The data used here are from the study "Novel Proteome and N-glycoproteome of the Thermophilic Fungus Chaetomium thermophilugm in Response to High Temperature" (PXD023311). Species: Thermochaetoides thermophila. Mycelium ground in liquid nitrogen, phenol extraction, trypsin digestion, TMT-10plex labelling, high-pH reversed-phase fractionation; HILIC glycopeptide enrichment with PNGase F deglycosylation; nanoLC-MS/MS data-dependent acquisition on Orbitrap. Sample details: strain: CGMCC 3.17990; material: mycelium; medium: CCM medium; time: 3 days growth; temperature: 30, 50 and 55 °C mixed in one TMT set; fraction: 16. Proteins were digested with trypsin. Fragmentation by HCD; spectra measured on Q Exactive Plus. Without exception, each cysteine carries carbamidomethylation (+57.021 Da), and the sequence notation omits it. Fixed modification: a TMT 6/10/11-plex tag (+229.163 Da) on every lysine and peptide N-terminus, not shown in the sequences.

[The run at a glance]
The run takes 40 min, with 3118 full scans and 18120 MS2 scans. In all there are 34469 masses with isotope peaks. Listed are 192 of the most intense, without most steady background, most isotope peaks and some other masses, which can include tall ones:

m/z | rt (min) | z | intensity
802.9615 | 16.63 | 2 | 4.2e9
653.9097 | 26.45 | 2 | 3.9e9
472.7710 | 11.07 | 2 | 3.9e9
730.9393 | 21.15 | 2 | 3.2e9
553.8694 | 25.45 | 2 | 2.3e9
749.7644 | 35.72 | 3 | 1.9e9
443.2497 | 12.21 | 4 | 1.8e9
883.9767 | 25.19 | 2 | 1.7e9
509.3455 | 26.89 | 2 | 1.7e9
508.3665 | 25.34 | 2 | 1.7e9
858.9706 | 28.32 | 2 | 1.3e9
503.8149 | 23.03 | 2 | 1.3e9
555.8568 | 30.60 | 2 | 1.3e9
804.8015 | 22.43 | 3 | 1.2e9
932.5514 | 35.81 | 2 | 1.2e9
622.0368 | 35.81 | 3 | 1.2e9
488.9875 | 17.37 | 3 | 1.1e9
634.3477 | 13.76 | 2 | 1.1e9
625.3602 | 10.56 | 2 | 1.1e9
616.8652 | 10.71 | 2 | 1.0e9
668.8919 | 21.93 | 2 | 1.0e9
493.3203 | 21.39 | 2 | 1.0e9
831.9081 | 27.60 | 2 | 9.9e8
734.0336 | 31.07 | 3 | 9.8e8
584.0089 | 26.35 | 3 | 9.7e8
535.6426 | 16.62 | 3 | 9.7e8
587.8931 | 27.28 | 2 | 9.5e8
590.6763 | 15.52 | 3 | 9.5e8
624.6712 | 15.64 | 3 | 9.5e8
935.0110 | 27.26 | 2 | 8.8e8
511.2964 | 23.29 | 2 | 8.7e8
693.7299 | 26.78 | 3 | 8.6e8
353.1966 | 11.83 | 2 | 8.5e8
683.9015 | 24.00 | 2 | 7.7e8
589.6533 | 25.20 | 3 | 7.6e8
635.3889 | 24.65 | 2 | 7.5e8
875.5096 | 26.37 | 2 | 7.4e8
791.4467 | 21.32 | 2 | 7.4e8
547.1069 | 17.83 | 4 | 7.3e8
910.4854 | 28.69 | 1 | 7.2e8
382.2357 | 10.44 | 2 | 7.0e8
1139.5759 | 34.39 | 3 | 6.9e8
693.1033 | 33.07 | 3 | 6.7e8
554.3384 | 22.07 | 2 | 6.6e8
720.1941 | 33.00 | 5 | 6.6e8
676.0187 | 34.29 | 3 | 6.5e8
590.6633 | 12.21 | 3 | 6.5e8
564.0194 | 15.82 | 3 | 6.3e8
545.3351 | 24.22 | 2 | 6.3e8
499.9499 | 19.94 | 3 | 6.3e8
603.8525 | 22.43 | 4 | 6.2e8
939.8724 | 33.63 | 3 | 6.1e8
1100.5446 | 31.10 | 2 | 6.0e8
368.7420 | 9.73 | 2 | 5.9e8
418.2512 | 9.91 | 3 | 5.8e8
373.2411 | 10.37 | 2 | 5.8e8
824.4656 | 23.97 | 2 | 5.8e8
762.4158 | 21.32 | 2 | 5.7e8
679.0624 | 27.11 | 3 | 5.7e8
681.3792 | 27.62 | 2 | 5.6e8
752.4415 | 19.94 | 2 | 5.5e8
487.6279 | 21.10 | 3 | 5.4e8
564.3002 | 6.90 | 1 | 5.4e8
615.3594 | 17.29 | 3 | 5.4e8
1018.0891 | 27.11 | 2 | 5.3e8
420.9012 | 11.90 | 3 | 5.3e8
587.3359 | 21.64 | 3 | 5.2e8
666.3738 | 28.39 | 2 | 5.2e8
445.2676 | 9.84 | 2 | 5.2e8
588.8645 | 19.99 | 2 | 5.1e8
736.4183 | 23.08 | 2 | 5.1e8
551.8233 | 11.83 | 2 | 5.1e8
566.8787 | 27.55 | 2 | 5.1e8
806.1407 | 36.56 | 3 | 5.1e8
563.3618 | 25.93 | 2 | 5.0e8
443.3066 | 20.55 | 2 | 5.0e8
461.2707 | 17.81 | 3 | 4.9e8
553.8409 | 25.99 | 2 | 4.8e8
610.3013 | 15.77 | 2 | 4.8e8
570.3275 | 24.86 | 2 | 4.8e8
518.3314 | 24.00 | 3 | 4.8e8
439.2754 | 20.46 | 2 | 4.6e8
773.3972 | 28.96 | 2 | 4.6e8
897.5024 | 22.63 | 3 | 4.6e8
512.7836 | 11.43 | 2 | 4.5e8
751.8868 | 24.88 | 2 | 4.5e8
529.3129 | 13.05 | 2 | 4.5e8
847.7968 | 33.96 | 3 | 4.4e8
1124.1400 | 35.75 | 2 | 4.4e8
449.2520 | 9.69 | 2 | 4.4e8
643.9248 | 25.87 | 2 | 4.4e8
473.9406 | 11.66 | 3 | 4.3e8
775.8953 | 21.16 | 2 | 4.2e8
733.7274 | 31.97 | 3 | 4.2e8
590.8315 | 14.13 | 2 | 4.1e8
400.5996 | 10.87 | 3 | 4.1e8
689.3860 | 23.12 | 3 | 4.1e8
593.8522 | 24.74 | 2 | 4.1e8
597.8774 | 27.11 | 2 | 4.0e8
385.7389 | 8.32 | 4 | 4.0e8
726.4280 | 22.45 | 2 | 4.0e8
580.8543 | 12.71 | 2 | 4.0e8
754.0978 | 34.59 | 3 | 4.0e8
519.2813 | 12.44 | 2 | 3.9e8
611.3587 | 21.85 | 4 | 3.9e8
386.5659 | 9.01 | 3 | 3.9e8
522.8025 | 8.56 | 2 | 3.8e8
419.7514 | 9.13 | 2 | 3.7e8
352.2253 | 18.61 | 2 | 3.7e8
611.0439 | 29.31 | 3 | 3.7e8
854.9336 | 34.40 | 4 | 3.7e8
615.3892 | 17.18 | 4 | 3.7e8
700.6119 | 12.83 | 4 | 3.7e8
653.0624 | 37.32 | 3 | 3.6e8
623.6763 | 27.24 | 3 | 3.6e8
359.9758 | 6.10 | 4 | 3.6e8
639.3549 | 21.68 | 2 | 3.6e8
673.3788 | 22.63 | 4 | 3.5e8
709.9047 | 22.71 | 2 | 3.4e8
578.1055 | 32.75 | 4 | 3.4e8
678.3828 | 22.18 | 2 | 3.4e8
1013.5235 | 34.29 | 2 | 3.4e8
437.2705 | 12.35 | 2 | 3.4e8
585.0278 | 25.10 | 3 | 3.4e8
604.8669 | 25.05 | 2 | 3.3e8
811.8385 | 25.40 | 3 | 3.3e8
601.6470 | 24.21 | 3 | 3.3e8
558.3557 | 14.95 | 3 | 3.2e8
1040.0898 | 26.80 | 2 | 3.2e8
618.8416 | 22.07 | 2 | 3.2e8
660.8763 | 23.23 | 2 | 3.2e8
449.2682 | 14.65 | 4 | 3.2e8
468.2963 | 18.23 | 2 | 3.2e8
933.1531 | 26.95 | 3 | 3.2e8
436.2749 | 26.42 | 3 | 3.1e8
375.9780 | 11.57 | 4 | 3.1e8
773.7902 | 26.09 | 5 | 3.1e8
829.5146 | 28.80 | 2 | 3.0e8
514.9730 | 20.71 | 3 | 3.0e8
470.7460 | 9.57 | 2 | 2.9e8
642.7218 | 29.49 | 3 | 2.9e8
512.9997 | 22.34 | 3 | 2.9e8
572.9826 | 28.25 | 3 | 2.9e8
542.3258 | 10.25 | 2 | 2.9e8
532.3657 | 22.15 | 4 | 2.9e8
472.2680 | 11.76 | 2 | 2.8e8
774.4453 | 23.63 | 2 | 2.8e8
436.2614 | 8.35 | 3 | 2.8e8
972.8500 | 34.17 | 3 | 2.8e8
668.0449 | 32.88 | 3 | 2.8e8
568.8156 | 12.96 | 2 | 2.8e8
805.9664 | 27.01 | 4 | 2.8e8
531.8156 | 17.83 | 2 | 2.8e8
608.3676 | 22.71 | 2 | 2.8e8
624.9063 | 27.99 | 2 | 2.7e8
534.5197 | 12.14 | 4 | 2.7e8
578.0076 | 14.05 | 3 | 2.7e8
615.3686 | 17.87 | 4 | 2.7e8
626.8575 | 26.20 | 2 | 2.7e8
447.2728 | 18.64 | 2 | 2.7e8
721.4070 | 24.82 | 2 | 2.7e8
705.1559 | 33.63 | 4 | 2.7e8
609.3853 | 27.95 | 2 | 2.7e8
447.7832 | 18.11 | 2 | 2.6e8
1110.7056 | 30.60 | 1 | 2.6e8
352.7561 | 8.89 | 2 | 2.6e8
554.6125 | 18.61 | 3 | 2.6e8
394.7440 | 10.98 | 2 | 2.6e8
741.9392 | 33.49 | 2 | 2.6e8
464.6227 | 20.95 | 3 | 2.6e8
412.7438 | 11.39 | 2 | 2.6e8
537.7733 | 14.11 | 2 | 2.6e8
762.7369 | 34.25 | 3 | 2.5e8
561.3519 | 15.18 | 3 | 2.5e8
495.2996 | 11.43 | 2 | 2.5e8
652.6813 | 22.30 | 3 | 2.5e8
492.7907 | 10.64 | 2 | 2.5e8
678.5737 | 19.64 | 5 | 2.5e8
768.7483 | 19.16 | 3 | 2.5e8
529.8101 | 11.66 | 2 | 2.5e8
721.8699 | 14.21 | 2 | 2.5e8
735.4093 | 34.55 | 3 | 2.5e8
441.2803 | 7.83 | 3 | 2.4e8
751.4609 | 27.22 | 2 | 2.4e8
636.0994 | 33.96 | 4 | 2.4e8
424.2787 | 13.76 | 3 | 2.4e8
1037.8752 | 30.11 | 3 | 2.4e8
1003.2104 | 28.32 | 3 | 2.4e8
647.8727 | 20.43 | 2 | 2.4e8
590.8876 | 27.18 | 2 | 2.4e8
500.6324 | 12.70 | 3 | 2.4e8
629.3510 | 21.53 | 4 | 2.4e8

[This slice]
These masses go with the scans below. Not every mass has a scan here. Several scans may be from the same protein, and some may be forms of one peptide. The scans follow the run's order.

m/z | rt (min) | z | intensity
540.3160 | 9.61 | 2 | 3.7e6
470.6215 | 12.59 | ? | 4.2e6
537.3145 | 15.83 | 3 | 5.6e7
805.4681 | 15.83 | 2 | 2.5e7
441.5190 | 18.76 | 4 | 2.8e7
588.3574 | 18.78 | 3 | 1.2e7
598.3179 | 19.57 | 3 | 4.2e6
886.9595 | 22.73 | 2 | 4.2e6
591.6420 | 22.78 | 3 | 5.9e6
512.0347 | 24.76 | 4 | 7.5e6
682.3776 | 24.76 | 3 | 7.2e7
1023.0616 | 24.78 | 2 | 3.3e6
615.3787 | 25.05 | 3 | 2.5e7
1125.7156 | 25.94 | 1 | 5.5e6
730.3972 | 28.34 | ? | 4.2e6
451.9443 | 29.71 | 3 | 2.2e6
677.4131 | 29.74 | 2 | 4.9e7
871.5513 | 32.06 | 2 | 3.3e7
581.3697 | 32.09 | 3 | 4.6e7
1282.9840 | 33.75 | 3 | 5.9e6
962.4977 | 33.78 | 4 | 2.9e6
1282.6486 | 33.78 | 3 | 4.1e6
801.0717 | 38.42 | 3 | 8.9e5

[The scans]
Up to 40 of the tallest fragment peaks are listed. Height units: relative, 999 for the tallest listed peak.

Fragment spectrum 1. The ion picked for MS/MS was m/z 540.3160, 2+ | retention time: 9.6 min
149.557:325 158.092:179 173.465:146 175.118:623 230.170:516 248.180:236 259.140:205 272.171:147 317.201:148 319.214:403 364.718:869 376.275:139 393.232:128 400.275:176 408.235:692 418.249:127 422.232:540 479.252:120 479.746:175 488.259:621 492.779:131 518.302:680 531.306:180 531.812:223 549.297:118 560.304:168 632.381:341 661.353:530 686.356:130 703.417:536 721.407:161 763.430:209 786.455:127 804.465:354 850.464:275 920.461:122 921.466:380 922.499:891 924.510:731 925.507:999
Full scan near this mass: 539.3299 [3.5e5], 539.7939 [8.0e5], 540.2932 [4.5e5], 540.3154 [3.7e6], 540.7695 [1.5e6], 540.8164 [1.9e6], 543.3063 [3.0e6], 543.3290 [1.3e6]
Ion assignments:
175.118 → y1 +R
549.297 → y5
763.430 → y7 +TL
317.201 → b1 +S
418.249 → b2 +T
632.381 → b4 +LT
703.417 → b5 +A
804.465 → b6 +T
158.092 → y1-NH3
259.140 → y2-NH3
786.455 → b6-H2O
531.306 → prec-H2O²⁺
230.170 → whole tag
531.812 → prec-H2O²⁺ iso1
Shortlist:
- STLTATTR	firm

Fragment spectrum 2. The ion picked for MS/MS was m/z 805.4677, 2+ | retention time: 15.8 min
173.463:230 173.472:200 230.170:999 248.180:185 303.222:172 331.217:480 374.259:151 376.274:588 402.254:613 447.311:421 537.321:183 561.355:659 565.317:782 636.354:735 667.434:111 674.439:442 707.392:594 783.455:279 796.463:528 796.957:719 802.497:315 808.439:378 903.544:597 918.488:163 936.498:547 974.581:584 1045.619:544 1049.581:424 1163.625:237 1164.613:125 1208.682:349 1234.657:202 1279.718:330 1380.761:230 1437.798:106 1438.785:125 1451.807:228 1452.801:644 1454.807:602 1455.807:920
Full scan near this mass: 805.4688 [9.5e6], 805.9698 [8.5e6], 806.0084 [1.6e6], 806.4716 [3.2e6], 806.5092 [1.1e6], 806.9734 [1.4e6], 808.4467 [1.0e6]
Ion assignments:
376.274 → y1 +K
447.311 → y2 +A
561.355 → y3 +N
674.439 → y4 +I
802.497 → y5 +Q
903.544 → y6 +T
974.581 → y7 +A
1045.619 → y8 +A
1208.682 → y9 +Y
1279.718 → y10 +A
331.217 → b1 +T
402.254 → b2 +A
565.317 → b3 +Y
636.354 → b4 +A
707.392 → b5 +A
808.439 → b6 +T
936.498 → b7 +Q
1049.581 → b8 +I
1163.625 → b9 +N
1234.657 → b10 +A
918.488 → b7-H2O
303.222 → a1
374.259 → a2
537.321 → a3
796.463 → prec-H2O²⁺
796.957 → prec-NH3²⁺
230.170 → whole tag
Shortlist:
- TAYAATQINAK	firm

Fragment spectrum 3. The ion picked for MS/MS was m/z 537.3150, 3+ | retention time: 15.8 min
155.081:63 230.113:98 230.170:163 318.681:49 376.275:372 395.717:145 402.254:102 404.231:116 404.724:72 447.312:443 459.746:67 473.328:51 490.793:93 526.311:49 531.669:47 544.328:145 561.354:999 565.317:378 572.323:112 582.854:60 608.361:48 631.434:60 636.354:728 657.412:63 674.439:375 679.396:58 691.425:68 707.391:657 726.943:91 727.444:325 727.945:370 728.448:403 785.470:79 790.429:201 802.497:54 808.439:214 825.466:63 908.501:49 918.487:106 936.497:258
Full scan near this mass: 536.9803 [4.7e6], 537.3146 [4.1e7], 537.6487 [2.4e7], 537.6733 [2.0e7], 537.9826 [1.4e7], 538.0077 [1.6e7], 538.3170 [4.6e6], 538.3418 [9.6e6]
Same neutral mass as scan 2, at another charge and at about the same time. Recurring here: scan 2's b5, b6, b7, y1, y2, y3, y4 and y5.
Ion assignments:
376.275 → y1 +K
447.312 → y2 +A
561.354 → y3 +N
674.439 → y4 +I
802.497 → y5 +Q
402.254 → b2 +TA
565.317 → b3 +Y
636.354 → b4 +A
707.391 → b5 +A
808.439 → b6 +T
936.497 → b7 +Q
544.328 → y3-NH3
657.412 → y4-NH3
785.470 → y5-NH3
790.429 → b6-H2O
918.487 → b7-H2O
608.361 → a4
679.396 → a5
908.501 → a7
230.113 → internal-TQ
230.170 → whole tag
Shortlist:
- TAYAATQINAK	firm

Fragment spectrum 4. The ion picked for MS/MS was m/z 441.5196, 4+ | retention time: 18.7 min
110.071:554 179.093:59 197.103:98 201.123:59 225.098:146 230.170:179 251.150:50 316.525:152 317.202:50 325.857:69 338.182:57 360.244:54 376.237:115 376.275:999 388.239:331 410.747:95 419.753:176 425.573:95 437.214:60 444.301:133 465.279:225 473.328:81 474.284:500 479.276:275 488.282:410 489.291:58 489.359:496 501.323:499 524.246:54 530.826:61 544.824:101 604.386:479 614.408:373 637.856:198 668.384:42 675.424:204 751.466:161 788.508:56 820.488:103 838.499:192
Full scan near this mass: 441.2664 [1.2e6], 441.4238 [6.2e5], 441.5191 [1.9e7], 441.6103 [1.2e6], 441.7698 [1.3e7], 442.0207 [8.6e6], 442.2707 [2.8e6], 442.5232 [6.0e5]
Ion assignments:
376.275 → y1 +K
489.359 → y2 +L
604.386 → y3 +D
675.424 → y4 +A
788.508 → y5 +L
317.202 → b1 +S
388.239 → b2 +A
501.323 → b3 +L
614.408 → b4 +L
751.466 → b5 +H
376.237 → b5²⁺
838.499 → b6 +S
419.753 → b6²⁺
488.282 → b7²⁺ +H
325.857 → b7³⁺
544.824 → b8²⁺ +L
637.856 → b10²⁺ +AD
425.573 → b10³⁺
820.488 → b6-H2O
410.747 → b6-H2O²⁺
479.276 → b7-H2O²⁺
360.244 → a2
473.328 → a3
197.103 → internal-HS-CO
225.098 → internal-HS
251.150 → internal-LH
338.182 → internal-LHS
437.214 → internal-HLAD
110.071 → immonium H
230.170 → whole tag
Shortlist:
- SALLHSHLADLK	firm

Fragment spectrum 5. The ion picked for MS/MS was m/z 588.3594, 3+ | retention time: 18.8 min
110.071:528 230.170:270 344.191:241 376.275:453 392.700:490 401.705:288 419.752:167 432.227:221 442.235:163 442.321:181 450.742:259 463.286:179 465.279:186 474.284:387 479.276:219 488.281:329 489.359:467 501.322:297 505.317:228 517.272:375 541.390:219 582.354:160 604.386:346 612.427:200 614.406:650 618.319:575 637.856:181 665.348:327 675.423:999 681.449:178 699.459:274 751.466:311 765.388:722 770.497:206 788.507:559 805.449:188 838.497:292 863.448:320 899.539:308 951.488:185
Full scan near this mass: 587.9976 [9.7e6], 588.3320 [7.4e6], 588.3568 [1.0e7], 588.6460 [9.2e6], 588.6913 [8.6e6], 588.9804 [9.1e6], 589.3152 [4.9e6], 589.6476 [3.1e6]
Same neutral mass as scan 4, in a different charge state and at about the same time. Shared peaks include scan 4's b6²⁺, b7²⁺, b10²⁺, y1, y2, y3, y4 and y5.
Ion assignments:
376.275 → y1 +K
489.359 → y2 +L
604.386 → y3 +D
675.423 → y4 +A
788.507 → y5 +L
463.286 → y6²⁺ +H
501.322 → b3 +SAL
614.406 → b4 +L
751.466 → b5 +H
838.497 → b6 +S
419.752 → b6²⁺
488.281 → b7²⁺ +H
637.856 → b10²⁺ +LAD
770.497 → y5-H2O
479.276 → b7-H2O²⁺
582.354 → prec-H2O³⁺
110.071 → immonium H
230.170 → whole tag
Shortlist:
- SALLHSHLADLK	good

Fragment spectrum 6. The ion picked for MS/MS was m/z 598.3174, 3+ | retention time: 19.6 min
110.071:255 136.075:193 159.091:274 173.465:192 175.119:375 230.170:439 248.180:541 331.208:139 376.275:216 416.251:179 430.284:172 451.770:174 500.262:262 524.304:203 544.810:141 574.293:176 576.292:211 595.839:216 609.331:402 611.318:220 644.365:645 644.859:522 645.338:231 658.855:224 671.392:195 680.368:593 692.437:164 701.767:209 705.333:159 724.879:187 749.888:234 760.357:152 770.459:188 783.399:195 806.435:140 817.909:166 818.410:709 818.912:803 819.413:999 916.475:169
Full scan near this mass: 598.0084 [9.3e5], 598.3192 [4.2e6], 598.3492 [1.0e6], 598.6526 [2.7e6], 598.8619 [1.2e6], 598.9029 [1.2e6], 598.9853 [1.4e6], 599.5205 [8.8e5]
Ion assignments:
175.119 → y1 +R
576.292 → y5
705.333 → y6 +E
724.879 → y10²⁺
416.251 → b3²⁺ +DKE
451.770 → b4²⁺ +A
544.810 → b5²⁺ +W
609.331 → b6²⁺ +E
680.368 → b8²⁺ +AA
159.091 → immonium W
230.170 → whole tag
Shortlist:
- DKEAWEAAMQR	firm

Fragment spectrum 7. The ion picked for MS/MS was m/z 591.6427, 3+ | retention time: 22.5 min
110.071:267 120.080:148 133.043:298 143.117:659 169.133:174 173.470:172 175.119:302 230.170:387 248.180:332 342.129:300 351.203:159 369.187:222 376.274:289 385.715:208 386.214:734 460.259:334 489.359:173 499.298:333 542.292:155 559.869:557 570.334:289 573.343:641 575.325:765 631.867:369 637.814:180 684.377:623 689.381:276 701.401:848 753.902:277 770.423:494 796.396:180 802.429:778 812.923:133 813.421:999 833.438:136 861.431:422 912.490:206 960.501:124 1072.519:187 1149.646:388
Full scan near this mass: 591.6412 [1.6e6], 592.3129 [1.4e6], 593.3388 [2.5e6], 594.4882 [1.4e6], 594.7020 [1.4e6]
Ion assignments:
175.119 → y1 +R
386.214 → y3 +PN
499.298 → y4 +L
570.334 → y5 +A
684.377 → y6 +N
813.421 → y7 +E
912.490 → y8 +V
1072.519 → y9 +C
460.259 → b2 +ET
573.343 → b3 +L
701.401 → b4 +Q
861.431 → b5 +C
960.501 → b6 +V
369.187 → y3-NH3
796.396 → y7-NH3
833.438 → a5
133.043 → immonium C(cam)
230.170 → whole tag
Shortlist:
- ETLQCVENALPNR	firm

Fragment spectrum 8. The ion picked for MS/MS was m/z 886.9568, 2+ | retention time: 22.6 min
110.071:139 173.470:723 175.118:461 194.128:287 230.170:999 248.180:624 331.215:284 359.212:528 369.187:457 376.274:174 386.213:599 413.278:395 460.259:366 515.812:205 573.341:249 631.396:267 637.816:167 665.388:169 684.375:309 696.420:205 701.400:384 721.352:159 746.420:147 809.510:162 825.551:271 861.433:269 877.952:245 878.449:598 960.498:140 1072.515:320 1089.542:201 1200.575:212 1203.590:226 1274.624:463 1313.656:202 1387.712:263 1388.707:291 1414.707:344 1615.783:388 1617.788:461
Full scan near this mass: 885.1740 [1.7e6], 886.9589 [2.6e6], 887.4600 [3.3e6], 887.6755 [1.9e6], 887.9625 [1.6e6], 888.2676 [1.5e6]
The same neutral mass as scan 7, in a different charge state and at about the same time. Shared peaks include that scan's b3, b4, b5, b6, y1, y3, y6 and y9.
Ion assignments:
175.118 → y1 +R
386.213 → y3 +PN
684.375 → y6 +NAL
1072.515 → y9 +CVE
1200.575 → y10 +Q
1313.656 → y11 +L
1414.707 → y12 +T
359.212 → b1 +E
460.259 → b2 +T
573.341 → b3 +L
701.400 → b4 +Q
861.433 → b5 +C
960.498 → b6 +V
1089.542 → b7 +E
1203.590 → b8 +N
1274.624 → b9 +A
1387.712 → b10 +L
369.187 → y3-NH3
331.215 → a1
877.952 → prec-H2O²⁺
878.449 → prec-NH3²⁺
230.170 → whole tag
1388.707 → b10 iso1
Shortlist:
- ETLQCVENALPNR	firm

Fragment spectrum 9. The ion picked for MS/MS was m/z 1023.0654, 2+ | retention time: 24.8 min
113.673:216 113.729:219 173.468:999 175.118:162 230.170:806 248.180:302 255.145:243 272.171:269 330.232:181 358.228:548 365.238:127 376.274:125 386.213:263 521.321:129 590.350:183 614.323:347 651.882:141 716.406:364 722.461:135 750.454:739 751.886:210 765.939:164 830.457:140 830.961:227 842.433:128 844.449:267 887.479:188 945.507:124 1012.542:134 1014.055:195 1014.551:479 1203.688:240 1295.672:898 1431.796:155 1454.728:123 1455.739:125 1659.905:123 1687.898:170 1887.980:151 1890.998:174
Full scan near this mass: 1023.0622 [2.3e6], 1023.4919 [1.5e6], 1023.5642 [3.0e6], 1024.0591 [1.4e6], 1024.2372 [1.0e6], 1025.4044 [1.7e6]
Ion assignments:
175.118 → y1 +R
272.171 → y2 +P
386.213 → y3 +N
614.323 → y5 +VE
842.433 → y7 +VE
1012.542 → y9 +GI
1295.672 → y11 +PW
255.145 → y2-NH3
230.170 → whole tag
Shortlist:
- ARQYPWGIVEVENPR via the M+2 peak	good

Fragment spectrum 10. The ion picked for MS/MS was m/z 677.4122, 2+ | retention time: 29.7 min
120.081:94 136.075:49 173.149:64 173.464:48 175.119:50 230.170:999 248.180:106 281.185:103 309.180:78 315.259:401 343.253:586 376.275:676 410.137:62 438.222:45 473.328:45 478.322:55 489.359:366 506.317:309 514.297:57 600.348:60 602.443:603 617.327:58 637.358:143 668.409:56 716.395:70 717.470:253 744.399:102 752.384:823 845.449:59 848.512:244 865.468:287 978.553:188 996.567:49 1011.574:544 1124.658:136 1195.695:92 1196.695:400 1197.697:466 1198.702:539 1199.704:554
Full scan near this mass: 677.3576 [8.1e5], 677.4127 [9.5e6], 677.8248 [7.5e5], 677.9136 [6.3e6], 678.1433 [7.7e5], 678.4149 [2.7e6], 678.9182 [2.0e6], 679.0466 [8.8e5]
Ion assignments:
376.275 → y1 +K
489.359 → y2 +I
602.443 → y3 +I
717.470 → y4 +D
848.512 → y5 +M
1011.574 → y6 +Y
343.253 → b1 +I
506.317 → b2 +Y
637.358 → b3 +M
752.384 → b4 +D
865.468 → b5 +I
978.553 → b6 +I
315.259 → a1
478.322 → a2
668.409 → prec-H2O²⁺
410.137 → internal-YMD
136.075 → immonium Y
230.170 → whole tag
Shortlist:
- IYMDIIK	firm

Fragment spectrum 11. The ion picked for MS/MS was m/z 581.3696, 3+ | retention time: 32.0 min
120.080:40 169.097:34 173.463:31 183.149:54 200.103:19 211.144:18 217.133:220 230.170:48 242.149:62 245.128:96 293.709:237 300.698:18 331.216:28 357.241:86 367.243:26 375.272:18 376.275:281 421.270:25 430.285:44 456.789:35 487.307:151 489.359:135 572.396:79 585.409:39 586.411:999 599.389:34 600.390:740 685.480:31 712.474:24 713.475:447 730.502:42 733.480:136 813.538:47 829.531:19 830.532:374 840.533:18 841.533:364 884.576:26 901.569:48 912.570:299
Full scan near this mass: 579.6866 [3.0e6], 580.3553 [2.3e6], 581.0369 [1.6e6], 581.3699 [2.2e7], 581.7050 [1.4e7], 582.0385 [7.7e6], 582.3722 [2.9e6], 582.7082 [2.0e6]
Ion assignments:
376.275 → y1 +K
489.359 → y2 +I
586.411 → y3 +P
293.709 → y3²⁺
733.480 → y4 +F
367.243 → y4²⁺
830.532 → y5 +P
901.569 → y6 +A
331.216 → b1 +T
430.285 → b2 +V
487.307 → b3 +G
600.390 → b4 +L
713.475 → b5 +L
841.533 → b6 +Q
912.570 → b7 +A
572.396 → a4
685.480 → a5
813.538 → a6
884.576 → a7
169.097 → internal-AP
183.149 → internal-PI-CO
200.103 → internal-QA
211.144 → internal-PI
217.133 → internal-PF-CO
242.149 → internal-LQ
245.128 → internal-PF
120.080 → immonium F
230.170 → whole tag
Shortlist:
- TVGLLQAPFPIK	firm

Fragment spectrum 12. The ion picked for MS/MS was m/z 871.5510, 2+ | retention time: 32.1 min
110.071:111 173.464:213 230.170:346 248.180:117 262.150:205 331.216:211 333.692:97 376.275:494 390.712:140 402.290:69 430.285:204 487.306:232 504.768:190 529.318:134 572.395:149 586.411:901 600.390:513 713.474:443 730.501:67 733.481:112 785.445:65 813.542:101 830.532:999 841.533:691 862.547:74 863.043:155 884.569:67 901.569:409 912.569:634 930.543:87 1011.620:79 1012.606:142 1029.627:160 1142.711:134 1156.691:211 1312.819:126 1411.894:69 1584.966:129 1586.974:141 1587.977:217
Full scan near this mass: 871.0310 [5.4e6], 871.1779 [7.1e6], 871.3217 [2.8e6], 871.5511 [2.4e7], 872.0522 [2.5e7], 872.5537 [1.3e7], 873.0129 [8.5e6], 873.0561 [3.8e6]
The same neutral mass as scan 11, at another charge and at about the same time. The peaks in common include that scan's b5, b6, b7, y1, y3, y4, y5 and y6.
Ion assignments:
376.275 → y1 +K
586.411 → y3 +PI
733.481 → y4 +F
830.532 → y5 +P
901.569 → y6 +A
1029.627 → y7 +Q
1142.711 → y8 +L
1312.819 → y10 +GL
1411.894 → y11 +V
331.216 → b1 +T
430.285 → b2 +V
487.306 → b3 +G
600.390 → b4 +L
713.474 → b5 +L
841.533 → b6 +Q
912.569 → b7 +A
1156.691 → b9 +PF
1012.606 → y7-NH3
402.290 → a2
572.395 → a4
813.542 → a6
884.569 → a7
862.547 → prec-H2O²⁺
863.043 → prec-NH3²⁺
230.170 → whole tag
Shortlist:
- TVGLLQAPFPIK	firm

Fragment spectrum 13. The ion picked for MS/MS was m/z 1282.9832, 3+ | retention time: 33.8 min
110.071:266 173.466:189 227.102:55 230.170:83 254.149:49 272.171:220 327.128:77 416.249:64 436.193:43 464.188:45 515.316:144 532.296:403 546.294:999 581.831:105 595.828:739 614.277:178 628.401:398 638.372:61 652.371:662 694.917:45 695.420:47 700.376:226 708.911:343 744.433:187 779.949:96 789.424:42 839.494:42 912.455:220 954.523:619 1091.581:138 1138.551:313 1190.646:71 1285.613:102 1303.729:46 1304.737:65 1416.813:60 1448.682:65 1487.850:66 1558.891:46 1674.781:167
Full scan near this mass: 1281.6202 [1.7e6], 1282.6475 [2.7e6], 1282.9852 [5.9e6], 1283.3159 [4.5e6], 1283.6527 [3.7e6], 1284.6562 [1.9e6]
Ion assignments:
272.171 → y2 +PR
700.376 → y5 +LWE
912.455 → y7 +PD
1138.551 → y9 +PE
1285.613 → y10 +F
1448.682 → y11 +Y
1674.781 → y13 +PE
416.249 → b1 +W
515.316 → b2 +V
628.401 → b3 +I
839.494 → b5 +PN
954.523 → b6 +D
1091.581 → b7 +H
546.294 → b7²⁺
1190.646 → b8 +V
595.828 → b8²⁺
1303.729 → b9 +L
652.371 → b9²⁺
1416.813 → b10 +L
708.911 → b10²⁺
1487.850 → b11 +A
744.433 → b11²⁺
1558.891 → b12 +A
779.949 → b12²⁺
227.102 → internal-PE
254.149 → internal-PGV
327.128 → internal-PND
464.188 → internal-PNDH
110.071 → immonium H
230.170 → whole tag
1304.737 → b9 iso1
Shortlist:
- WVIPNDHVLLAAPGVSASDPEYFPEPDLWEPR via the M+1 peak	firm

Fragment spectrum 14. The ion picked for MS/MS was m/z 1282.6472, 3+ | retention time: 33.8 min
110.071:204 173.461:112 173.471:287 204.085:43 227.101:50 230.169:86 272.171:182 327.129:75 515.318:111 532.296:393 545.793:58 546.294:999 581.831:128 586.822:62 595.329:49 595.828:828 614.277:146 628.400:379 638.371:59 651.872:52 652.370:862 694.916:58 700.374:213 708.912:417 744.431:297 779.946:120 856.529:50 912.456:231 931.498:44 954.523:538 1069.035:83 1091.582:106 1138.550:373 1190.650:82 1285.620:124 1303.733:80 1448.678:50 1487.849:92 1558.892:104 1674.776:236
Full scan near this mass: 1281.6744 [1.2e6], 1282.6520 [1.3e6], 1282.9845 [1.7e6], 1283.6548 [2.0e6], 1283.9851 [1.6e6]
Ion assignments:
272.171 → y2 +PR
700.374 → y5 +LWE
912.456 → y7 +PD
1138.550 → y9 +PE
1285.620 → y10 +F
1448.678 → y11 +Y
1674.776 → y13 +PE
515.318 → b2 +WV
628.400 → b3 +I
954.523 → b6 +PND
1091.582 → b7 +H
546.294 → b7²⁺
1190.650 → b8 +V
595.828 → b8²⁺
1303.733 → b9 +L
652.370 → b9²⁺
708.912 → b10²⁺ +L
1487.849 → b11 +A
744.431 → b11²⁺
1558.892 → b12 +A
779.946 → b12²⁺
586.822 → b8-H2O²⁺
227.101 → internal-PE
327.129 → internal-PND
110.071 → immonium H
230.169 → whole tag
Shortlist:
- WVIPNDHVLLAAPGVSASDPEYFPEPDLWEPR	firm

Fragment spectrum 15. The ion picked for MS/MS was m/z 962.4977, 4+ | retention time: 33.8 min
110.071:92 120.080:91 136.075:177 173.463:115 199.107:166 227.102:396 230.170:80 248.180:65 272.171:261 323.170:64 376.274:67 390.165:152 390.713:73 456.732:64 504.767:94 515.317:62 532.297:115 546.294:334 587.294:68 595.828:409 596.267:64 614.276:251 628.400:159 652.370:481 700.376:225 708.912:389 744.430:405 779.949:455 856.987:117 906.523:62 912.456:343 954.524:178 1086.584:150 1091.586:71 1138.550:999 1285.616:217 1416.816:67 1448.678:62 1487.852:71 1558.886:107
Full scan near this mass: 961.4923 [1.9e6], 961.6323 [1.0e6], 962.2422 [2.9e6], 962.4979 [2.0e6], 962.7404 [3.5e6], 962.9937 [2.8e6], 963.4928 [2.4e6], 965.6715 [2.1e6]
Ion assignments:
272.171 → y2 +PR
587.294 → y4 +WE
700.376 → y5 +L
912.456 → y7 +PD
456.732 → y7²⁺
1138.550 → y9 +PE
1285.616 → y10 +F
1448.678 → y11 +Y
515.317 → b2 +WV
628.400 → b3 +I
954.524 → b6 +PND
1091.586 → b7 +H
546.294 → b7²⁺
595.828 → b8²⁺ +V
652.370 → b9²⁺ +L
1416.816 → b10 +L
708.912 → b10²⁺
1487.852 → b11 +A
744.430 → b11²⁺
1558.886 → b12 +A
779.949 → b12²⁺
856.987 → b14²⁺ +PG
906.523 → b15²⁺ +V
1086.584 → b19²⁺
199.107 → internal-PE-CO
227.102 → internal-PE
390.165 → internal-PEY
110.071 → immonium H
120.080 → immonium F
136.075 → immonium Y
230.170 → whole tag
Shortlist:
- WVIPNDHVLLAAPGVSASDPEYFPEPDLWEPR via the M+1 peak	good

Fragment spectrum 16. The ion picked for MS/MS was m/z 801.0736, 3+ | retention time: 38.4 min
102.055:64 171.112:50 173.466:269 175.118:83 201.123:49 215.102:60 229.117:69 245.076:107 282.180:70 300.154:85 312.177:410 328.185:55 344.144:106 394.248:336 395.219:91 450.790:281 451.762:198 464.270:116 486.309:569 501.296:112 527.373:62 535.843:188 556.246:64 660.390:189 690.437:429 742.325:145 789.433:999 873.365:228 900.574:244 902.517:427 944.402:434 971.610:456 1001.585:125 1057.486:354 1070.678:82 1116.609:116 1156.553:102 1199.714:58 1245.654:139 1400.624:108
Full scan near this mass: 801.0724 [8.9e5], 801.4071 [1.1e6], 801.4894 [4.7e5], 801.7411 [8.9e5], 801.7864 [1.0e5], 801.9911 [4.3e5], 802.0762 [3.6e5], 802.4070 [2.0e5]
Ion assignments:
175.118 → y1 +R
312.177 → y2 +H
556.246 → y4 +ED
742.325 → y5 +W
873.365 → y6 +M
944.402 → y7 +A
1057.486 → y8 +I
1156.553 → y9 +V
1400.624 → y11 +DE
464.270 → b2 +YA
660.390 → b4 +PV
789.433 → b5 +E
902.517 → b6 +I
1001.585 → b7 +V
1116.609 → b8 +D
1245.654 → b9 +E
201.123 → internal-VE-CO
215.102 → internal-VD
229.117 → internal-VE
245.076 → internal-DE
328.185 → internal-IVD
344.144 → internal-VDE
102.055 → immonium E
Shortlist:
- YAPVEIVDEVIAMWEDHR	firm

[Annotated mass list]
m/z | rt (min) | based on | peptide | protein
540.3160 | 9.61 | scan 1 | STLTATTR | serine--tRNA ligase (G0S7G2)
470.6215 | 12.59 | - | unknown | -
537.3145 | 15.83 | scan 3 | TAYAATQINAK | serine--tRNA ligase (G0S7G2)
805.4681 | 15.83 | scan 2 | TAYAATQINAK | serine--tRNA ligase (G0S7G2)
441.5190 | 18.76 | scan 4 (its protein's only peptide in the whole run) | SALLHSHLADLK | Septin-type G domain-containing protein (G0S0R8) (rests on one peptide)
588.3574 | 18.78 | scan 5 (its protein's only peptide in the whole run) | SALLHSHLADLK | Septin-type G domain-containing protein (G0S0R8) (rests on one peptide)
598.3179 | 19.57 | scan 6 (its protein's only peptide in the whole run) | DKEAWEAAMQR | HMG box domain-containing protein (G0S6B6) (rests on one peptide)
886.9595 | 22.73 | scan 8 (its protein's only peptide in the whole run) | ETLQCVENALPNR | Zinc finger domain-containing protein (G0S2R6) (rests on one peptide)
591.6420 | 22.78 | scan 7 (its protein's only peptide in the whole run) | ETLQCVENALPNR | Zinc finger domain-containing protein (G0S2R6) (rests on one peptide)
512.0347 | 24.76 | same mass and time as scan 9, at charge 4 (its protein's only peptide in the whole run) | ARQYPWGIVEVENPR via the M+2 peak | Septin-type G domain-containing protein (G0S0R8) (rests on one peptide)
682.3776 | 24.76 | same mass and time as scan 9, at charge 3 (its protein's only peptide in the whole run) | ARQYPWGIVEVENPR via the M+2 peak | Septin-type G domain-containing protein (G0S0R8) (rests on one peptide)
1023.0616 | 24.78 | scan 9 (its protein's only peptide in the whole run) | ARQYPWGIVEVENPR via the M+2 peak | Septin-type G domain-containing protein (G0S0R8) (rests on one peptide)
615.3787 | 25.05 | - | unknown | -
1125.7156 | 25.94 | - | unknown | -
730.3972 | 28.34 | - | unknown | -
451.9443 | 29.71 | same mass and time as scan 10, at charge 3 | IYMDIIK | Uncharacterized protein (G0SCR1)
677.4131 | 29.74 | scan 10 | IYMDIIK | Uncharacterized protein (G0SCR1)
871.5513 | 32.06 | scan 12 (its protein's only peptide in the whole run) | TVGLLQAPFPIK | glutamine--tRNA ligase (G0S470) (rests on one peptide)
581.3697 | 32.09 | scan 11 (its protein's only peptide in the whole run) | TVGLLQAPFPIK | glutamine--tRNA ligase (G0S470) (rests on one peptide)
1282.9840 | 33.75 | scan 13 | WVIPNDHVLLAAPGVSASDPEYFPEPDLWEPR via the M+1 peak | Uncharacterized protein (G0SCR1)
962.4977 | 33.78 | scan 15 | WVIPNDHVLLAAPGVSASDPEYFPEPDLWEPR via the M+1 peak | Uncharacterized protein (G0SCR1)
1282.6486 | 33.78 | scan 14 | WVIPNDHVLLAAPGVSASDPEYFPEPDLWEPR | Uncharacterized protein (G0SCR1)
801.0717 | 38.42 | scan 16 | YAPVEIVDEVIAMWEDHR | serine--tRNA ligase (G0S7G2)

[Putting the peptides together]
- Scans 1, 2, 3 and 16: 3 peptides of serine--tRNA ligase (CTHT_0028030, G0S7G2, Chaetomium thermophilum). These scans cover residues 26-43, 45-55 and 383-390 of its 439 residues.
- Scans 4, 5 and 9: 2 peptides of Septin-type G domain-containing protein (CTHT_0011000, G0S0R8, Chaetomium thermophilum). These scans cover residues 241-255 and 264-275 of its 397 residues.
- Scans 10, 13, 14 and 15: 2 peptides of Uncharacterized protein (CTHT_0058120, G0SCR1, Chaetomium thermophilum). These scans cover residues 323-329 and 456-487 of its 594 residues.